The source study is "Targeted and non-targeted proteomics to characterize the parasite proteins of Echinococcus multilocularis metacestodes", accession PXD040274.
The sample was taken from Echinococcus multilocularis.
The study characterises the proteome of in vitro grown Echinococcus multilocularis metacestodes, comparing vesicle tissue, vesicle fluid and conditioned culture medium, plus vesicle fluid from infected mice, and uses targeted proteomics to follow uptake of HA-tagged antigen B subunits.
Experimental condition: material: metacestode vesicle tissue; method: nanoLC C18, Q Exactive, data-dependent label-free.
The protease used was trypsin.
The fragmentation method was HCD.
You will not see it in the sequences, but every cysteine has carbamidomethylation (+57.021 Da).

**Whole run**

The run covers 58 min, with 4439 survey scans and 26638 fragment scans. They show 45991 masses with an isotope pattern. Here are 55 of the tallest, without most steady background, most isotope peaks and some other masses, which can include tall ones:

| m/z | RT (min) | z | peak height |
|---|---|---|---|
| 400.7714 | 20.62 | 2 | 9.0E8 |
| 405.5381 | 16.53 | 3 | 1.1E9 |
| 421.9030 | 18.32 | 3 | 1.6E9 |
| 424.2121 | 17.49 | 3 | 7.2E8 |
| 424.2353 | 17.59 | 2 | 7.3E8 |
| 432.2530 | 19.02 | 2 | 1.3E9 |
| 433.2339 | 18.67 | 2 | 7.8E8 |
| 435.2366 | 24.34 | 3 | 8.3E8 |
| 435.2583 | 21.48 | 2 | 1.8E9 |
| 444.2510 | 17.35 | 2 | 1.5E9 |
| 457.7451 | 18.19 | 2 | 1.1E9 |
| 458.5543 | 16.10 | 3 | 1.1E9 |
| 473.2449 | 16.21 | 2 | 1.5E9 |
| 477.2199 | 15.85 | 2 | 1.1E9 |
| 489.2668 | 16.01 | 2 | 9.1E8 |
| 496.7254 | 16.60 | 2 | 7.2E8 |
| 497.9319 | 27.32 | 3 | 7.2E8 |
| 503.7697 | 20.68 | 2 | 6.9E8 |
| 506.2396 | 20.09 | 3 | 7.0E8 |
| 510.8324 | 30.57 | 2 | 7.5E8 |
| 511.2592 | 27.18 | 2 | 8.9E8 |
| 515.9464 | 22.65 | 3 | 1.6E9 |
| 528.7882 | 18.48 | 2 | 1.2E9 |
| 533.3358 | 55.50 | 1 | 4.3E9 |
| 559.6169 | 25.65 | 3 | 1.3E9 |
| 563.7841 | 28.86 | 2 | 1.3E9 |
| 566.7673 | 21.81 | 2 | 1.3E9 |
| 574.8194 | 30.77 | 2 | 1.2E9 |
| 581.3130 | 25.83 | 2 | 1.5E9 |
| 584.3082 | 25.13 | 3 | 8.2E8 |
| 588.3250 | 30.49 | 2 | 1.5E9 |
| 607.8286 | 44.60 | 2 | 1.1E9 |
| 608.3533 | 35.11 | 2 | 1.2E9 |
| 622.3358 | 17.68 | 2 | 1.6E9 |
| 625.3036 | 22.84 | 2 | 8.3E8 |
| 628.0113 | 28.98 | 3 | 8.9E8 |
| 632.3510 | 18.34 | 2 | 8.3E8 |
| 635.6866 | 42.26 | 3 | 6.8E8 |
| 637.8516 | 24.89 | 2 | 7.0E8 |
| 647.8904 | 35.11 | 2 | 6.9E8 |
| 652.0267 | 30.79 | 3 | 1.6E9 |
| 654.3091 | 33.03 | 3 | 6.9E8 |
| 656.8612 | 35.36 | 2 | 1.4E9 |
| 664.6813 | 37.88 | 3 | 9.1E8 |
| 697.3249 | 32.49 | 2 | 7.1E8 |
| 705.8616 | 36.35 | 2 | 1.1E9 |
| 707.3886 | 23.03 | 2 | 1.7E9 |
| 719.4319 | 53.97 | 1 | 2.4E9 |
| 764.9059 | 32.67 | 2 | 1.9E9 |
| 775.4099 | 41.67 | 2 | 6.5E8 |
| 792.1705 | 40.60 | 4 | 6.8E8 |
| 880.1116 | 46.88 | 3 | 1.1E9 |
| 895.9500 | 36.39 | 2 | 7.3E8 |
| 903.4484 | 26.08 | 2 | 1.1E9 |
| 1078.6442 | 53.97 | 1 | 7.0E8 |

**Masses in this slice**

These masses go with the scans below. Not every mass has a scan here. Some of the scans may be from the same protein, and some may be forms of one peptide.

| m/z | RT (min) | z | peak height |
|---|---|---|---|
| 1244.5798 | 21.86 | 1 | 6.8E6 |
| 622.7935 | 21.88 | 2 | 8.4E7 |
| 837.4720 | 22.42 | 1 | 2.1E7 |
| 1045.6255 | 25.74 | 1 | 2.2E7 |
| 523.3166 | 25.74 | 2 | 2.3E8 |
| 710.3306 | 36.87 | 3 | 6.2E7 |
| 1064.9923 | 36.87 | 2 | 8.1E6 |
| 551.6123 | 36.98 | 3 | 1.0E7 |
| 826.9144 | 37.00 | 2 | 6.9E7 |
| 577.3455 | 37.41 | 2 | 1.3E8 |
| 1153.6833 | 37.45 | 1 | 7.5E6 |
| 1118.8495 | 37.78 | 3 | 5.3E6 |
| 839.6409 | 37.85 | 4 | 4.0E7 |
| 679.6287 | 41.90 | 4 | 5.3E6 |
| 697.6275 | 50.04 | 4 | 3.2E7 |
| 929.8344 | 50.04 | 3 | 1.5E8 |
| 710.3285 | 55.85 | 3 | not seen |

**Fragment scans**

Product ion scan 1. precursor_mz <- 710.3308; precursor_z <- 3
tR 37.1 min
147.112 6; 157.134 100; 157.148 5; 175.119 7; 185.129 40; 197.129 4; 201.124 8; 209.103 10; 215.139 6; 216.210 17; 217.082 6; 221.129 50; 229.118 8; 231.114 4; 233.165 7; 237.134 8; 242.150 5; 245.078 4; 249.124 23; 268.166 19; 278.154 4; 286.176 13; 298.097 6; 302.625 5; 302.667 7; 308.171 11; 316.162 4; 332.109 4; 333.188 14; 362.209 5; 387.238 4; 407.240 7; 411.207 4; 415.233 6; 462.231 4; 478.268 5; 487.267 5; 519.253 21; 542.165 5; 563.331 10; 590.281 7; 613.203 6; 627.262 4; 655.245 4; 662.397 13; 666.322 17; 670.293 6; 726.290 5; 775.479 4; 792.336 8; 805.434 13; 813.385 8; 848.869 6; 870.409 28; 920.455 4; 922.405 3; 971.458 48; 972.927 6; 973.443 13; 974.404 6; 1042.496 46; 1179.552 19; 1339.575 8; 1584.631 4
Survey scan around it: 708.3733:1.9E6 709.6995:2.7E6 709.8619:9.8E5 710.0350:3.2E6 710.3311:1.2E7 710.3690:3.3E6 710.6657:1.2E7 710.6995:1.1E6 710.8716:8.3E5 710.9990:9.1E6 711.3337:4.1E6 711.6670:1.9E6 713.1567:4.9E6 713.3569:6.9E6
Sequence: AITFIDECHATGFFGETGR (confidence 99%)
Source protein: 2 amino 3 ketobutyrate coenzyme A ligase (EmuJ_000107200, A0A087VY86)
Identified fragments: {"y1": 175.119, "y3": 333.188, "y4": 462.231, "y5": 519.253, "y6": 666.322, "y7": 813.385, "y8": 870.409, "y9": 971.458, "y10": 1042.496, "y11": 1179.552, "y11^2+": 590.281, "y12": 1339.575, "y12^2+": 670.293, "y14^2+": 792.336, "y15^2+": 848.869, "y16^2+": 922.405, "y17^2+": 972.927, "b2": 185.129, "b3": 286.176, "y3-NH3": 316.162, "b3-H2O": 268.166, "b4-H2O": 415.233, "a2": 157.134, "internal IT-H2O": 197.129, "internal ID-CO": 201.124, "internal HA": 209.103, "internal IT": 215.139, "internal DE-CO": 217.082, "internal TF-CO": 221.129, "internal ID": 229.118, "internal TF-H2O": 231.114, "internal DE": 245.078, "internal TF": 249.124, "internal CH": 298.097, "internal ITF": 362.209, "internal DECH": 542.165}

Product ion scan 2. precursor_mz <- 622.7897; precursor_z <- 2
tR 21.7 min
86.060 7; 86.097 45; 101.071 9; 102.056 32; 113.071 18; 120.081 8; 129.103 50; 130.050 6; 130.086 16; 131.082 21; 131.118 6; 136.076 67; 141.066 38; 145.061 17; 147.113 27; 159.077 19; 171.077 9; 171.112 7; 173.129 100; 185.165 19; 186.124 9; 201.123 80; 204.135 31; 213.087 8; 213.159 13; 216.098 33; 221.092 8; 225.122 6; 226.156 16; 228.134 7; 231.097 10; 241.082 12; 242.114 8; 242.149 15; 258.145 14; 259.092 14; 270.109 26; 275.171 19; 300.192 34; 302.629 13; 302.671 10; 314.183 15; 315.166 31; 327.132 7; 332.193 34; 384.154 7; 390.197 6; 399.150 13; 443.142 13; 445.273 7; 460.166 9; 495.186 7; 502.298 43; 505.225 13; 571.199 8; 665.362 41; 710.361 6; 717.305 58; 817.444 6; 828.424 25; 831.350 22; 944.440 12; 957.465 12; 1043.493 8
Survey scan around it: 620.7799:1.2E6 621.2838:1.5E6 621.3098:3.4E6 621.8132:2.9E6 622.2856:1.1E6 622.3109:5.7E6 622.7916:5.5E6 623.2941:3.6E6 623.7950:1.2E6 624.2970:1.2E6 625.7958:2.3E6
Sequence: GTEEYYGLQGK (confidence 90%)
Source protein: 2 amino 3 ketobutyrate coenzyme A ligase (EmuJ_000107200, A0A087VY86)
Identified fragments: {"y1": 147.113, "y2": 204.135, "y3": 332.193, "y4": 445.273, "y5": 502.298, "y6": 665.362, "y7": 828.424, "y8": 957.465, "b2": 159.077, "y1-H2O": 129.103, "y1-NH3": 130.086, "y2-H2O": 186.124, "y3-H2O": 314.183, "y3-NH3": 315.166, "b2-H2O": 141.066, "b3-H2O": 270.109, "b4-H2O": 399.150, "a2": 131.082, "internal YYG": 384.154, "L/I immonium": 86.097, "Q immonium": 101.071, "E immonium": 102.056, "Y immonium": 136.076}

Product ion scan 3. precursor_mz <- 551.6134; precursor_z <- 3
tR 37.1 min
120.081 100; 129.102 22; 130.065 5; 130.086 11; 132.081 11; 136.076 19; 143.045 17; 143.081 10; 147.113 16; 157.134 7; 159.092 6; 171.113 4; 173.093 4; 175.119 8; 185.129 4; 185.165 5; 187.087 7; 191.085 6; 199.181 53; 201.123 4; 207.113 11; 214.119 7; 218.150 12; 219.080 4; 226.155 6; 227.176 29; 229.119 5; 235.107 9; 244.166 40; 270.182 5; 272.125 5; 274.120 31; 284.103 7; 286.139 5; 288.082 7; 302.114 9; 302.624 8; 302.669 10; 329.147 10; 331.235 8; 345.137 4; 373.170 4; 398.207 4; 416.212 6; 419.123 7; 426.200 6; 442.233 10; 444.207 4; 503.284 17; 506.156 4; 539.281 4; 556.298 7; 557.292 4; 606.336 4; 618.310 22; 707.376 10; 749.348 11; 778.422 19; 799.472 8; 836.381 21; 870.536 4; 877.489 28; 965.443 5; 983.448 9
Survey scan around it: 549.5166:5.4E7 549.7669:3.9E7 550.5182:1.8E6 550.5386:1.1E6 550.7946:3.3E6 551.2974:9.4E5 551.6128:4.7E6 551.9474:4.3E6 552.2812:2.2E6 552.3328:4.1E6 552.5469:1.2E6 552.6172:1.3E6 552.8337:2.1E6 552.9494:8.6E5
Sequence: LIATDGVFSMDGDIAK (confidence 99%)
Source protein: 2 amino 3 ketobutyrate coenzyme A ligase (EmuJ_000107200, A0A087VY86)
Identified fragments: {"y1": 147.113, "y2": 218.150, "y3": 331.235, "y5": 503.284, "y6": 618.310, "y7": 749.348, "y8": 836.381, "y9": 983.448, "b2": 227.176, "y1-H2O": 129.102, "y1-NH3": 130.086, "y2-NH3": 201.123, "y9-H2O": 965.443, "a2": 199.181, "internal IA-CO": 157.134, "internal AT": 173.093, "internal IA": 185.129, "internal SM-CO": 191.085, "internal FS-CO": 207.113, "internal SM": 219.080, "internal DI": 229.119, "internal FS": 235.107, "internal DGV": 272.125, "internal GDI": 286.139, "internal DGD": 288.082, "internal TDGV": 373.170, "internal MDGD": 419.123, "F immonium": 120.081}

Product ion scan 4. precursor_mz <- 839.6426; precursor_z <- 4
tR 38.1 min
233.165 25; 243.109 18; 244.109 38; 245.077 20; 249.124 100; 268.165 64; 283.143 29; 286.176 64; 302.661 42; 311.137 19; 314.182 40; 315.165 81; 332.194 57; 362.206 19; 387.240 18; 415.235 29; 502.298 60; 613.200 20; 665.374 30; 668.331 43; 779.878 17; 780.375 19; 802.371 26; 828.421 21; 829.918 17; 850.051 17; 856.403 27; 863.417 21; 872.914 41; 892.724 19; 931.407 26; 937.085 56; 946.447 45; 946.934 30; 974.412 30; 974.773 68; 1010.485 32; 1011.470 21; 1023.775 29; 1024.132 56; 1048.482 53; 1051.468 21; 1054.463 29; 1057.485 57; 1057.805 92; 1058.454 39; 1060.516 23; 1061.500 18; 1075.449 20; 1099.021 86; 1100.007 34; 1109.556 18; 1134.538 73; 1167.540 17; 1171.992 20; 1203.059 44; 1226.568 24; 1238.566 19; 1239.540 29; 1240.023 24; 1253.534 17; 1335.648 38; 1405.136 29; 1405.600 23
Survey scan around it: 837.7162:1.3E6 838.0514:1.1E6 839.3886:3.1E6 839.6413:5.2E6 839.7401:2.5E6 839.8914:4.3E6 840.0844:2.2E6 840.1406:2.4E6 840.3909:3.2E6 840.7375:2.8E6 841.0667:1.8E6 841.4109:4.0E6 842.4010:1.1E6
Sequence: AITFIDECHATGFFGETGRGTEEYYGLQGK as its M+1 isotope (confidence 99%)
Source protein: 2 amino 3 ketobutyrate coenzyme A ligase (EmuJ_000107200, A0A087VY86)
Identified fragments: {"y3": 332.194, "y5": 502.298, "y6": 665.374, "y7": 828.421, "y14^2+": 779.878, "y16^2+": 872.914, "y17^2+": 946.447, "y19^2+": 1048.482, "y20^2+": 1099.021, "y21^2+": 1134.538, "y22^2+": 1203.059, "y22^3+": 802.371, "y25^2+": 1405.136, "y25^3+": 937.085, "y26^3+": 974.773, "y27^3+": 1023.775, "y28^3+": 1057.485, "b3": 286.176, "y3-H2O": 314.182, "y3-NH3": 315.165, "y11-H2O": 1226.568, "y18-NH3^2+": 1011.470, "b3-H2O": 268.165, "b4-H2O": 415.235, "internal DE": 245.077, "internal TF": 249.124, "internal ITF": 362.206, "y14^2+ M+1": 780.375}

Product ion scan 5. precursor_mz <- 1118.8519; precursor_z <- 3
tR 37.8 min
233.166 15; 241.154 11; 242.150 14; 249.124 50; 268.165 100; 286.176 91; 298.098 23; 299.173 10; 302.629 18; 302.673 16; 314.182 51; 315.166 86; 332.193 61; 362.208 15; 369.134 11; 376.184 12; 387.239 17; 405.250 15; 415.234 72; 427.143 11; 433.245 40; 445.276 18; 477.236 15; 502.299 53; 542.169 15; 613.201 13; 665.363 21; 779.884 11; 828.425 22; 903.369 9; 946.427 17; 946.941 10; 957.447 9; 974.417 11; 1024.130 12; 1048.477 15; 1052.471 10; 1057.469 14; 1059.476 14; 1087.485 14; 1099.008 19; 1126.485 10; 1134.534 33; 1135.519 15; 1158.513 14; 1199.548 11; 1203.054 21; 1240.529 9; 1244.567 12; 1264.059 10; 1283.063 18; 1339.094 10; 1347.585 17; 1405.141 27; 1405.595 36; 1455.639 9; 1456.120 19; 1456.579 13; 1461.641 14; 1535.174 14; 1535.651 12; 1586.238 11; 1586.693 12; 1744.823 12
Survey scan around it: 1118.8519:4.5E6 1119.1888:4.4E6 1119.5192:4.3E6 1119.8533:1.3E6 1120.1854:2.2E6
Compared with scan 1, this peptide measures about 1225.56 Da heavier. Recurring here: that scan's b3. Shifted by that mass, divided by the ion's charge: that scan's y5 to 1744.823 (y16 here), y11^2+ to 1203.054 (y22^2+ here), y12^2+ to 1283.063 (y23^2+ here), y15^2+ to 1461.641 (y26^2+ here), y16^2+ to 1535.174 (y27^2+ here).
Sequence: AITFIDECHATGFFGETGRGTEEYYGLQGK (confidence 99%)
Source protein: 2 amino 3 ketobutyrate coenzyme A ligase (EmuJ_000107200, A0A087VY86)
Identified fragments: {"y3": 332.193, "y4": 445.276, "y5": 502.299, "y6": 665.363, "y7": 828.425, "y11": 1244.567, "y14^2+": 779.884, "y16": 1744.823, "y17^2+": 946.427, "y19^2+": 1048.477, "y20^2+": 1099.008, "y21^2+": 1134.534, "y22^2+": 1203.054, "y23^2+": 1283.063, "y24^2+": 1347.585, "y26^2+": 1461.641, "y27^2+": 1535.174, "y28^3+": 1057.469, "b3": 286.176, "b4": 433.245, "b9": 1087.485, "b10": 1158.513, "b22^2+": 1199.548, "b23^2+": 1264.059, "b26^2+": 1455.639, "y3-H2O": 314.182, "y3-NH3": 315.166, "y24-NH3^2+": 1339.094, "b3-H2O": 268.165, "b4-H2O": 415.234, "a4": 405.250, "internal LQ": 242.150, "internal TF": 249.124, "internal CH": 298.098, "internal GLQ": 299.173, "internal ITF": 362.208, "internal CHA": 369.134, "internal FID": 376.184, "internal TFID": 477.236, "internal DECH": 542.169}

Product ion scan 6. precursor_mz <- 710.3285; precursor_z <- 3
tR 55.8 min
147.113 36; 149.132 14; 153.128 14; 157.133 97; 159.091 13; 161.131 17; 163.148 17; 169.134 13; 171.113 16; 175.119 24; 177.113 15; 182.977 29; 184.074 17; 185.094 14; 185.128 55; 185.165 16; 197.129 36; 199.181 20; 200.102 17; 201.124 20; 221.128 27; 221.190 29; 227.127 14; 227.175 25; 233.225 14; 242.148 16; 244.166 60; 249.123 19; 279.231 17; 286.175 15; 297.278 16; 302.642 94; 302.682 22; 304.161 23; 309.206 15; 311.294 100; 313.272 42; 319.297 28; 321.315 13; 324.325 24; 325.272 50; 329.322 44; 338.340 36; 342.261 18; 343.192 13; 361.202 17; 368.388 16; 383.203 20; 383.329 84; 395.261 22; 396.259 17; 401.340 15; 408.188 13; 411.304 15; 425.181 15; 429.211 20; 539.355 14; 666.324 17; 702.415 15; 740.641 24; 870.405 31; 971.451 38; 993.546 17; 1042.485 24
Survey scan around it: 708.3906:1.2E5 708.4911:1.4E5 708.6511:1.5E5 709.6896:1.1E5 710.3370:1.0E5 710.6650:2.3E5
Same precursor as scan 1, but 19 min later. The peaks in common include scan 1's b2, b3, y1, y6, y8, y9 and y10.
Sequence: AITFIDECHATGFFGETGR (confidence 90%)
Source protein: 2 amino 3 ketobutyrate coenzyme A ligase (EmuJ_000107200, A0A087VY86)
Identified fragments: {"y1": 175.119, "y6": 666.324, "y8": 870.405, "y9": 971.451, "y10": 1042.485, "b2": 185.128, "b3": 286.175, "a2": 157.133}

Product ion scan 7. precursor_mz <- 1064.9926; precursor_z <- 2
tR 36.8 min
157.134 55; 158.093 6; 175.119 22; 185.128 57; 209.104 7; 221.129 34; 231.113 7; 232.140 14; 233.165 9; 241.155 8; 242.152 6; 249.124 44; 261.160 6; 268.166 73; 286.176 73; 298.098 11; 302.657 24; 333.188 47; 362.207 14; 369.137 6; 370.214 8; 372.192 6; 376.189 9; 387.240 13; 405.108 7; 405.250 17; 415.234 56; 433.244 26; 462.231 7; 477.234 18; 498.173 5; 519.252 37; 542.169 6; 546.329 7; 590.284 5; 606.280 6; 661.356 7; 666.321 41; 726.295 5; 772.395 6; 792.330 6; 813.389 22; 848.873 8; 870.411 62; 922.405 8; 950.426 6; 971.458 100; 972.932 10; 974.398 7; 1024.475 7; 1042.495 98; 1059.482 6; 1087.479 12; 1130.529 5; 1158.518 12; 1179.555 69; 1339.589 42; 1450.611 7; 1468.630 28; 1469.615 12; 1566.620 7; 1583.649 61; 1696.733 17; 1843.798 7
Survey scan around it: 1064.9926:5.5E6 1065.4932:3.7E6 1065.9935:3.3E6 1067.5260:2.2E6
The same neutral mass as scan 1, at another charge and at about the same time. Shared peaks include scan 1's y10, y11, y11^2+, y12, y14^2+, y15^2+, y16^2+ and y17^2+.
Sequence: AITFIDECHATGFFGETGR (confidence 99%)
Source protein: 2 amino 3 ketobutyrate coenzyme A ligase (EmuJ_000107200, A0A087VY86)
Identified fragments: {"y1": 175.119, "y2": 232.140, "y3": 333.188, "y4": 462.231, "y5": 519.252, "y6": 666.321, "y7": 813.389, "y8": 870.411, "y9": 971.458, "y10": 1042.495, "y11": 1179.555, "y11^2+": 590.284, "y12": 1339.589, "y13": 1468.630, "y14": 1583.649, "y14^2+": 792.330, "y15": 1696.733, "y15^2+": 848.873, "y16": 1843.798, "y16^2+": 922.405, "y17^2+": 972.932, "b2": 185.128, "b3": 286.176, "b4": 433.244, "b5": 546.329, "b6": 661.356, "b8": 950.426, "b9": 1087.479, "b10": 1158.518, "y1-NH3": 158.093, "y10-H2O": 1024.475, "y13-H2O": 1450.611, "y14-NH3": 1566.620, "b3-H2O": 268.166, "b4-H2O": 415.234, "b7-H2O": 772.395, "a2": 157.134, "a4": 405.250, "a10": 1130.529, "internal HA": 209.104, "internal TF-CO": 221.129, "internal TF-H2O": 231.113, "internal FI-CO": 233.165, "internal TF": 249.124, "internal FI": 261.160, "internal CH": 298.098, "internal ITF": 362.207, "internal CHA": 369.137, "internal FID": 376.189, "internal DEC": 405.108, "internal TFID": 477.234, "internal ECHA": 498.173, "internal DECH": 542.169}

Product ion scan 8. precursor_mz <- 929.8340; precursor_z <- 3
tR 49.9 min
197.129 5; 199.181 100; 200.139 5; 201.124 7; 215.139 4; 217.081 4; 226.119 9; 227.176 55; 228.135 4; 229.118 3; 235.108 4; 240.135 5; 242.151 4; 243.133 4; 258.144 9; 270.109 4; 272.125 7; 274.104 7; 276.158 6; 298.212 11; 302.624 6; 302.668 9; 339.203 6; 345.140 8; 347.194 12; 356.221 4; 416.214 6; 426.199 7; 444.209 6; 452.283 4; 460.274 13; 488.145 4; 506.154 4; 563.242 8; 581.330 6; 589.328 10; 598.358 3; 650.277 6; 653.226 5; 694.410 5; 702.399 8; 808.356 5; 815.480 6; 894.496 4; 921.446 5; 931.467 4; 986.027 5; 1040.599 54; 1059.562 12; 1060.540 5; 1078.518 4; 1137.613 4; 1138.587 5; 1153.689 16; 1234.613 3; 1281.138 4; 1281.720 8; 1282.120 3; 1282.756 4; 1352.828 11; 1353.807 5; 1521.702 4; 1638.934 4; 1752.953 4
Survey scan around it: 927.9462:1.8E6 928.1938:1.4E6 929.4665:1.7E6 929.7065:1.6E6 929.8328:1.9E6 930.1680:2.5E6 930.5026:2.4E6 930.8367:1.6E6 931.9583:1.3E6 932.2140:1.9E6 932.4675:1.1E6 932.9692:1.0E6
Relative to scan 3, the neutral mass is about 1134.66 Da heavier. The peaks in common include scan 3's b2. Moved by the same mass: that scan's y2 to 1352.828 (y12 here), y6 to 1752.953 (y16 here).
Sequence: LIATDGVFSMDGDIAKLPQILELAEK (confidence 99%)
Source protein: 2 amino 3 ketobutyrate coenzyme A ligase (EmuJ_000107200, A0A087VY86)
Identified fragments: {"y2": 276.158, "y3": 347.194, "y4": 460.274, "y5": 589.328, "y6": 702.399, "y7": 815.480, "y9": 1040.599, "y10": 1153.689, "y12": 1352.828, "y16": 1752.953, "y18^2+": 986.027, "y19^2+": 1059.562, "y21^2+": 1137.613, "y24^2+": 1281.138, "b2": 227.176, "b3": 298.212, "y2-H2O": 258.144, "a2": 199.181, "internal AK": 200.139, "internal DI-CO": 201.124, "internal LE-CO": 215.139, "internal TD": 217.081, "internal PQ": 226.119, "internal DI": 229.118, "internal FS": 235.108, "internal QI": 242.151, "internal LE": 243.133, "internal DGV": 272.125, "internal TDG": 274.104, "internal LPQ": 339.203, "internal ATDG": 345.140, "internal PQILE": 581.330, "internal PQILEL": 694.410}

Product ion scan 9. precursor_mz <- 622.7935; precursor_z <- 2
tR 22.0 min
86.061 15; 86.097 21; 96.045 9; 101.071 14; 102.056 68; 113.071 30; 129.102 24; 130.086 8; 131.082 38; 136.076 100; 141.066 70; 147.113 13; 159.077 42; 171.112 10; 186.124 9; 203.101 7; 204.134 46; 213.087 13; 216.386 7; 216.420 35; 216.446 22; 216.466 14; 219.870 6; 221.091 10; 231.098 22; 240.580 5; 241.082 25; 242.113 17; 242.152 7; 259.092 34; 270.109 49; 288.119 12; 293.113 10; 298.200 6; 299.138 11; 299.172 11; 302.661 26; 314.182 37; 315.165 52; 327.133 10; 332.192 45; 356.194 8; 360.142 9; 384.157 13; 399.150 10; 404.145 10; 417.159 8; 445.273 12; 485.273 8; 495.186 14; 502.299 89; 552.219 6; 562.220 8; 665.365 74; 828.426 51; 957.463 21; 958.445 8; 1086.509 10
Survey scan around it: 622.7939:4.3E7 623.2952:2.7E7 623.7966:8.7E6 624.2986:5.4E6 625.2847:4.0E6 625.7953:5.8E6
Same precursor as scan 2 and at about the same time. Recurring here: that scan's y1, y2, y3, y4, y5, y6, y7 and y8.
Sequence: GTEEYYGLQGK (confidence 99%)
Source protein: 2 amino 3 ketobutyrate coenzyme A ligase (EmuJ_000107200, A0A087VY86)
Identified fragments: {"y1": 147.113, "y2": 204.134, "y3": 332.192, "y4": 445.273, "y5": 502.299, "y6": 665.365, "y7": 828.426, "y8": 957.463, "y9": 1086.509, "b2": 159.077, "b3": 288.119, "b4": 417.159, "y1-H2O": 129.102, "y1-NH3": 130.086, "y2-H2O": 186.124, "y3-H2O": 314.182, "y3-NH3": 315.165, "y5-NH3": 485.273, "b2-H2O": 141.066, "b3-H2O": 270.109, "b4-H2O": 399.150, "b5-H2O": 562.220, "a2": 131.082, "internal GL": 171.112, "internal TE-CO": 203.101, "internal TE-H2O": 213.087, "internal YG": 221.091, "internal TE": 231.098, "internal EE-H2O": 241.082, "internal LQ": 242.152, "internal EE": 259.092, "internal EY": 293.113, "internal YY-CO": 299.138, "internal GLQ": 299.172, "internal YY": 327.133, "internal GLQG": 356.194, "internal TEE": 360.142, "internal YYG": 384.157, "L/I immonium": 86.097, "Q immonium": 101.071, "E immonium": 102.056, "Y immonium": 136.076}

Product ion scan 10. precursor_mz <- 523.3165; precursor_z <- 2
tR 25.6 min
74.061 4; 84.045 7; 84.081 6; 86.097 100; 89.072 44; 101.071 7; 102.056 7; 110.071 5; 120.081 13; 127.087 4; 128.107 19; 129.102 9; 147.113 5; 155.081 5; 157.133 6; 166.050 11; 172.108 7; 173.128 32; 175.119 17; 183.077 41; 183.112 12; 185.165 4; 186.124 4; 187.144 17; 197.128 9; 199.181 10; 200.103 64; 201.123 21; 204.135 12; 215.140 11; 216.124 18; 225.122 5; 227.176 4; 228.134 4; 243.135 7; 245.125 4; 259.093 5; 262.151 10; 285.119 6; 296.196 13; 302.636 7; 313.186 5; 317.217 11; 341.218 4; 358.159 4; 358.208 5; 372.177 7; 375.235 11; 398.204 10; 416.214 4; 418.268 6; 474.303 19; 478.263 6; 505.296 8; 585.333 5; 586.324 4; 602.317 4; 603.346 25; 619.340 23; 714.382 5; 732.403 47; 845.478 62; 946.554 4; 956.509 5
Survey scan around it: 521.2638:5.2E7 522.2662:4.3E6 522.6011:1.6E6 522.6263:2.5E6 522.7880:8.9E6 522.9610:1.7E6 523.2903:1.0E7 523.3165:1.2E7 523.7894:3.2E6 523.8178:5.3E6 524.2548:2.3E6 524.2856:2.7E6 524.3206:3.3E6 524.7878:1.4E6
Sequence: VTIINSTLGK (confidence 99%)
Source protein: 2 amino 3 ketobutyrate coenzyme A ligase (EmuJ_000107200, A0A087VY86)
Identified fragments: {"y1": 147.113, "y2": 204.135, "y3": 317.217, "y4": 418.268, "y5": 505.296, "y6": 619.340, "y9": 946.554, "b2": 201.123, "y1-H2O": 129.102, "y2-H2O": 186.124, "y6-NH3": 602.317, "y7-NH3^2+": 358.208, "b2-H2O": 183.112, "b3-H2O": 296.196, "a2": 173.128, "internal IIN": 341.218, "internal INST": 416.214, "T immonium": 74.061, "K-NH3 immonium": 84.081, "L/I immonium": 86.097}

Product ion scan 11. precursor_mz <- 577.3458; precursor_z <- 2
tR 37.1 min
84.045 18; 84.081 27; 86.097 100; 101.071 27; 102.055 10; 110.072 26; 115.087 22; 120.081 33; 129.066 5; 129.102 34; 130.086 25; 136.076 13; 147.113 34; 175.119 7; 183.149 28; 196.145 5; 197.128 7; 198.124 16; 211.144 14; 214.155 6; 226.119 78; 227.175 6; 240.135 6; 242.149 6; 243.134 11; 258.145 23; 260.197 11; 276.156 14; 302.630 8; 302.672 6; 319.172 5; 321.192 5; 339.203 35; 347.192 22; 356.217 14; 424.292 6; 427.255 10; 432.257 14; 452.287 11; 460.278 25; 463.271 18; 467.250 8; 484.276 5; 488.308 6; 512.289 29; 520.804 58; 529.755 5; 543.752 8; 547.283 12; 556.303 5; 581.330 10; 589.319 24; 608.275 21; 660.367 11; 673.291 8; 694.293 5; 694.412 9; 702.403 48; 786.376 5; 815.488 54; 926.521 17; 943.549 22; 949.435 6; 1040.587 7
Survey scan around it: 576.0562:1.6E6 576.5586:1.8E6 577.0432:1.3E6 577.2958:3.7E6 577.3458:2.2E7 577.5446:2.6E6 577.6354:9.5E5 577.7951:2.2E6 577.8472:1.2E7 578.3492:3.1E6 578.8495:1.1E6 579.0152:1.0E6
Compared with scan 8, the neutral mass is about 1633.80 Da lighter. Recurring here: that scan's y2, y3, y4, y5, y6 and y7.
Sequence: LPQILELAEK (confidence 99%)
Source protein: 2 amino 3 ketobutyrate coenzyme A ligase (EmuJ_000107200, A0A087VY86)
Identified fragments: {"y1": 147.113, "y2": 276.156, "y3": 347.192, "y4": 460.278, "y5": 589.319, "y6": 702.403, "y7": 815.488, "y8": 943.549, "y9^2+": 520.804, "b2": 211.144, "b3": 339.203, "b4": 452.287, "b6": 694.412, "y1-H2O": 129.102, "y1-NH3": 130.086, "y2-H2O": 258.145, "y8-NH3": 926.521, "y8-H2O^2+": 463.271, "y9-NH3^2+": 512.289, "b3-H2O": 321.192, "a2": 183.149, "a4": 424.292, "internal PQ-CO": 198.124, "internal QI-CO": 214.155, "internal PQ": 226.119, "internal IL": 227.175, "internal QI": 242.149, "internal LE": 243.134, "internal ILE": 356.217, "internal LELA": 427.255, "internal QILE": 484.276, "internal PQILE": 581.330, "E-H2O immonium": 84.045, "K-NH3 immonium": 84.081, "L/I immonium": 86.097, "Q immonium": 101.071, "E immonium": 102.055}
Another precursor seems to contribute: QSVHSGDVFILDLGSR [z=3] - y1 175.119, y3 319.172, y4 432.257, y5 547.283, y6 660.367

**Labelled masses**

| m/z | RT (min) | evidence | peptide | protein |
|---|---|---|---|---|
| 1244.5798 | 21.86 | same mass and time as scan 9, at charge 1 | GTEEYYGLQGK | 2 amino 3 ketobutyrate coenzyme A ligase (A0A087VY86) |
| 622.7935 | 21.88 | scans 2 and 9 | GTEEYYGLQGK | 2 amino 3 ketobutyrate coenzyme A ligase (A0A087VY86) |
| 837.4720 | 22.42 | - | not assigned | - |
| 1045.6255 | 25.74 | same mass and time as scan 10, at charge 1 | VTIINSTLGK | 2 amino 3 ketobutyrate coenzyme A ligase (A0A087VY86) |
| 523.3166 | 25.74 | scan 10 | VTIINSTLGK | 2 amino 3 ketobutyrate coenzyme A ligase (A0A087VY86) |
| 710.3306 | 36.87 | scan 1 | AITFIDECHATGFFGETGR | 2 amino 3 ketobutyrate coenzyme A ligase (A0A087VY86) |
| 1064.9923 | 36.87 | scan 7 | AITFIDECHATGFFGETGR | 2 amino 3 ketobutyrate coenzyme A ligase (A0A087VY86) |
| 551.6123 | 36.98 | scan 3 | LIATDGVFSMDGDIAK | 2 amino 3 ketobutyrate coenzyme A ligase (A0A087VY86) |
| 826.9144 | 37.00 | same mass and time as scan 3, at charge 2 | LIATDGVFSMDGDIAK | 2 amino 3 ketobutyrate coenzyme A ligase (A0A087VY86) |
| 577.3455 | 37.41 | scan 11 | LPQILELAEK | 2 amino 3 ketobutyrate coenzyme A ligase (A0A087VY86) |
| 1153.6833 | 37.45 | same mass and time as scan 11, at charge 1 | LPQILELAEK | 2 amino 3 ketobutyrate coenzyme A ligase (A0A087VY86) |
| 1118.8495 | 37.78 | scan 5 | AITFIDECHATGFFGETGRGTEEYYGLQGK | 2 amino 3 ketobutyrate coenzyme A ligase (A0A087VY86) |
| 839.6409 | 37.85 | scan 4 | AITFIDECHATGFFGETGRGTEEYYGLQGK as its M+1 isotope | 2 amino 3 ketobutyrate coenzyme A ligase (A0A087VY86) |
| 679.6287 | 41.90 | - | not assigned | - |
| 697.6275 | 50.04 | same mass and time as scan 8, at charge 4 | LIATDGVFSMDGDIAKLPQILELAEK | 2 amino 3 ketobutyrate coenzyme A ligase (A0A087VY86) |
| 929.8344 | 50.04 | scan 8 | LIATDGVFSMDGDIAKLPQILELAEK | 2 amino 3 ketobutyrate coenzyme A ligase (A0A087VY86) |
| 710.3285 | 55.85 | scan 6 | AITFIDECHATGFFGETGR | 2 amino 3 ketobutyrate coenzyme A ligase (A0A087VY86) |

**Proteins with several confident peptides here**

- Scans 1, 2, 3, 4, 5, 6, 7, 8, 9, 10 and 11: 7 peptides of 2 amino 3 ketobutyrate coenzyme A ligase (EmuJ_000107200, A0A087VY86). These scans cover residues 199-224 and 227-266 of its 421 residues.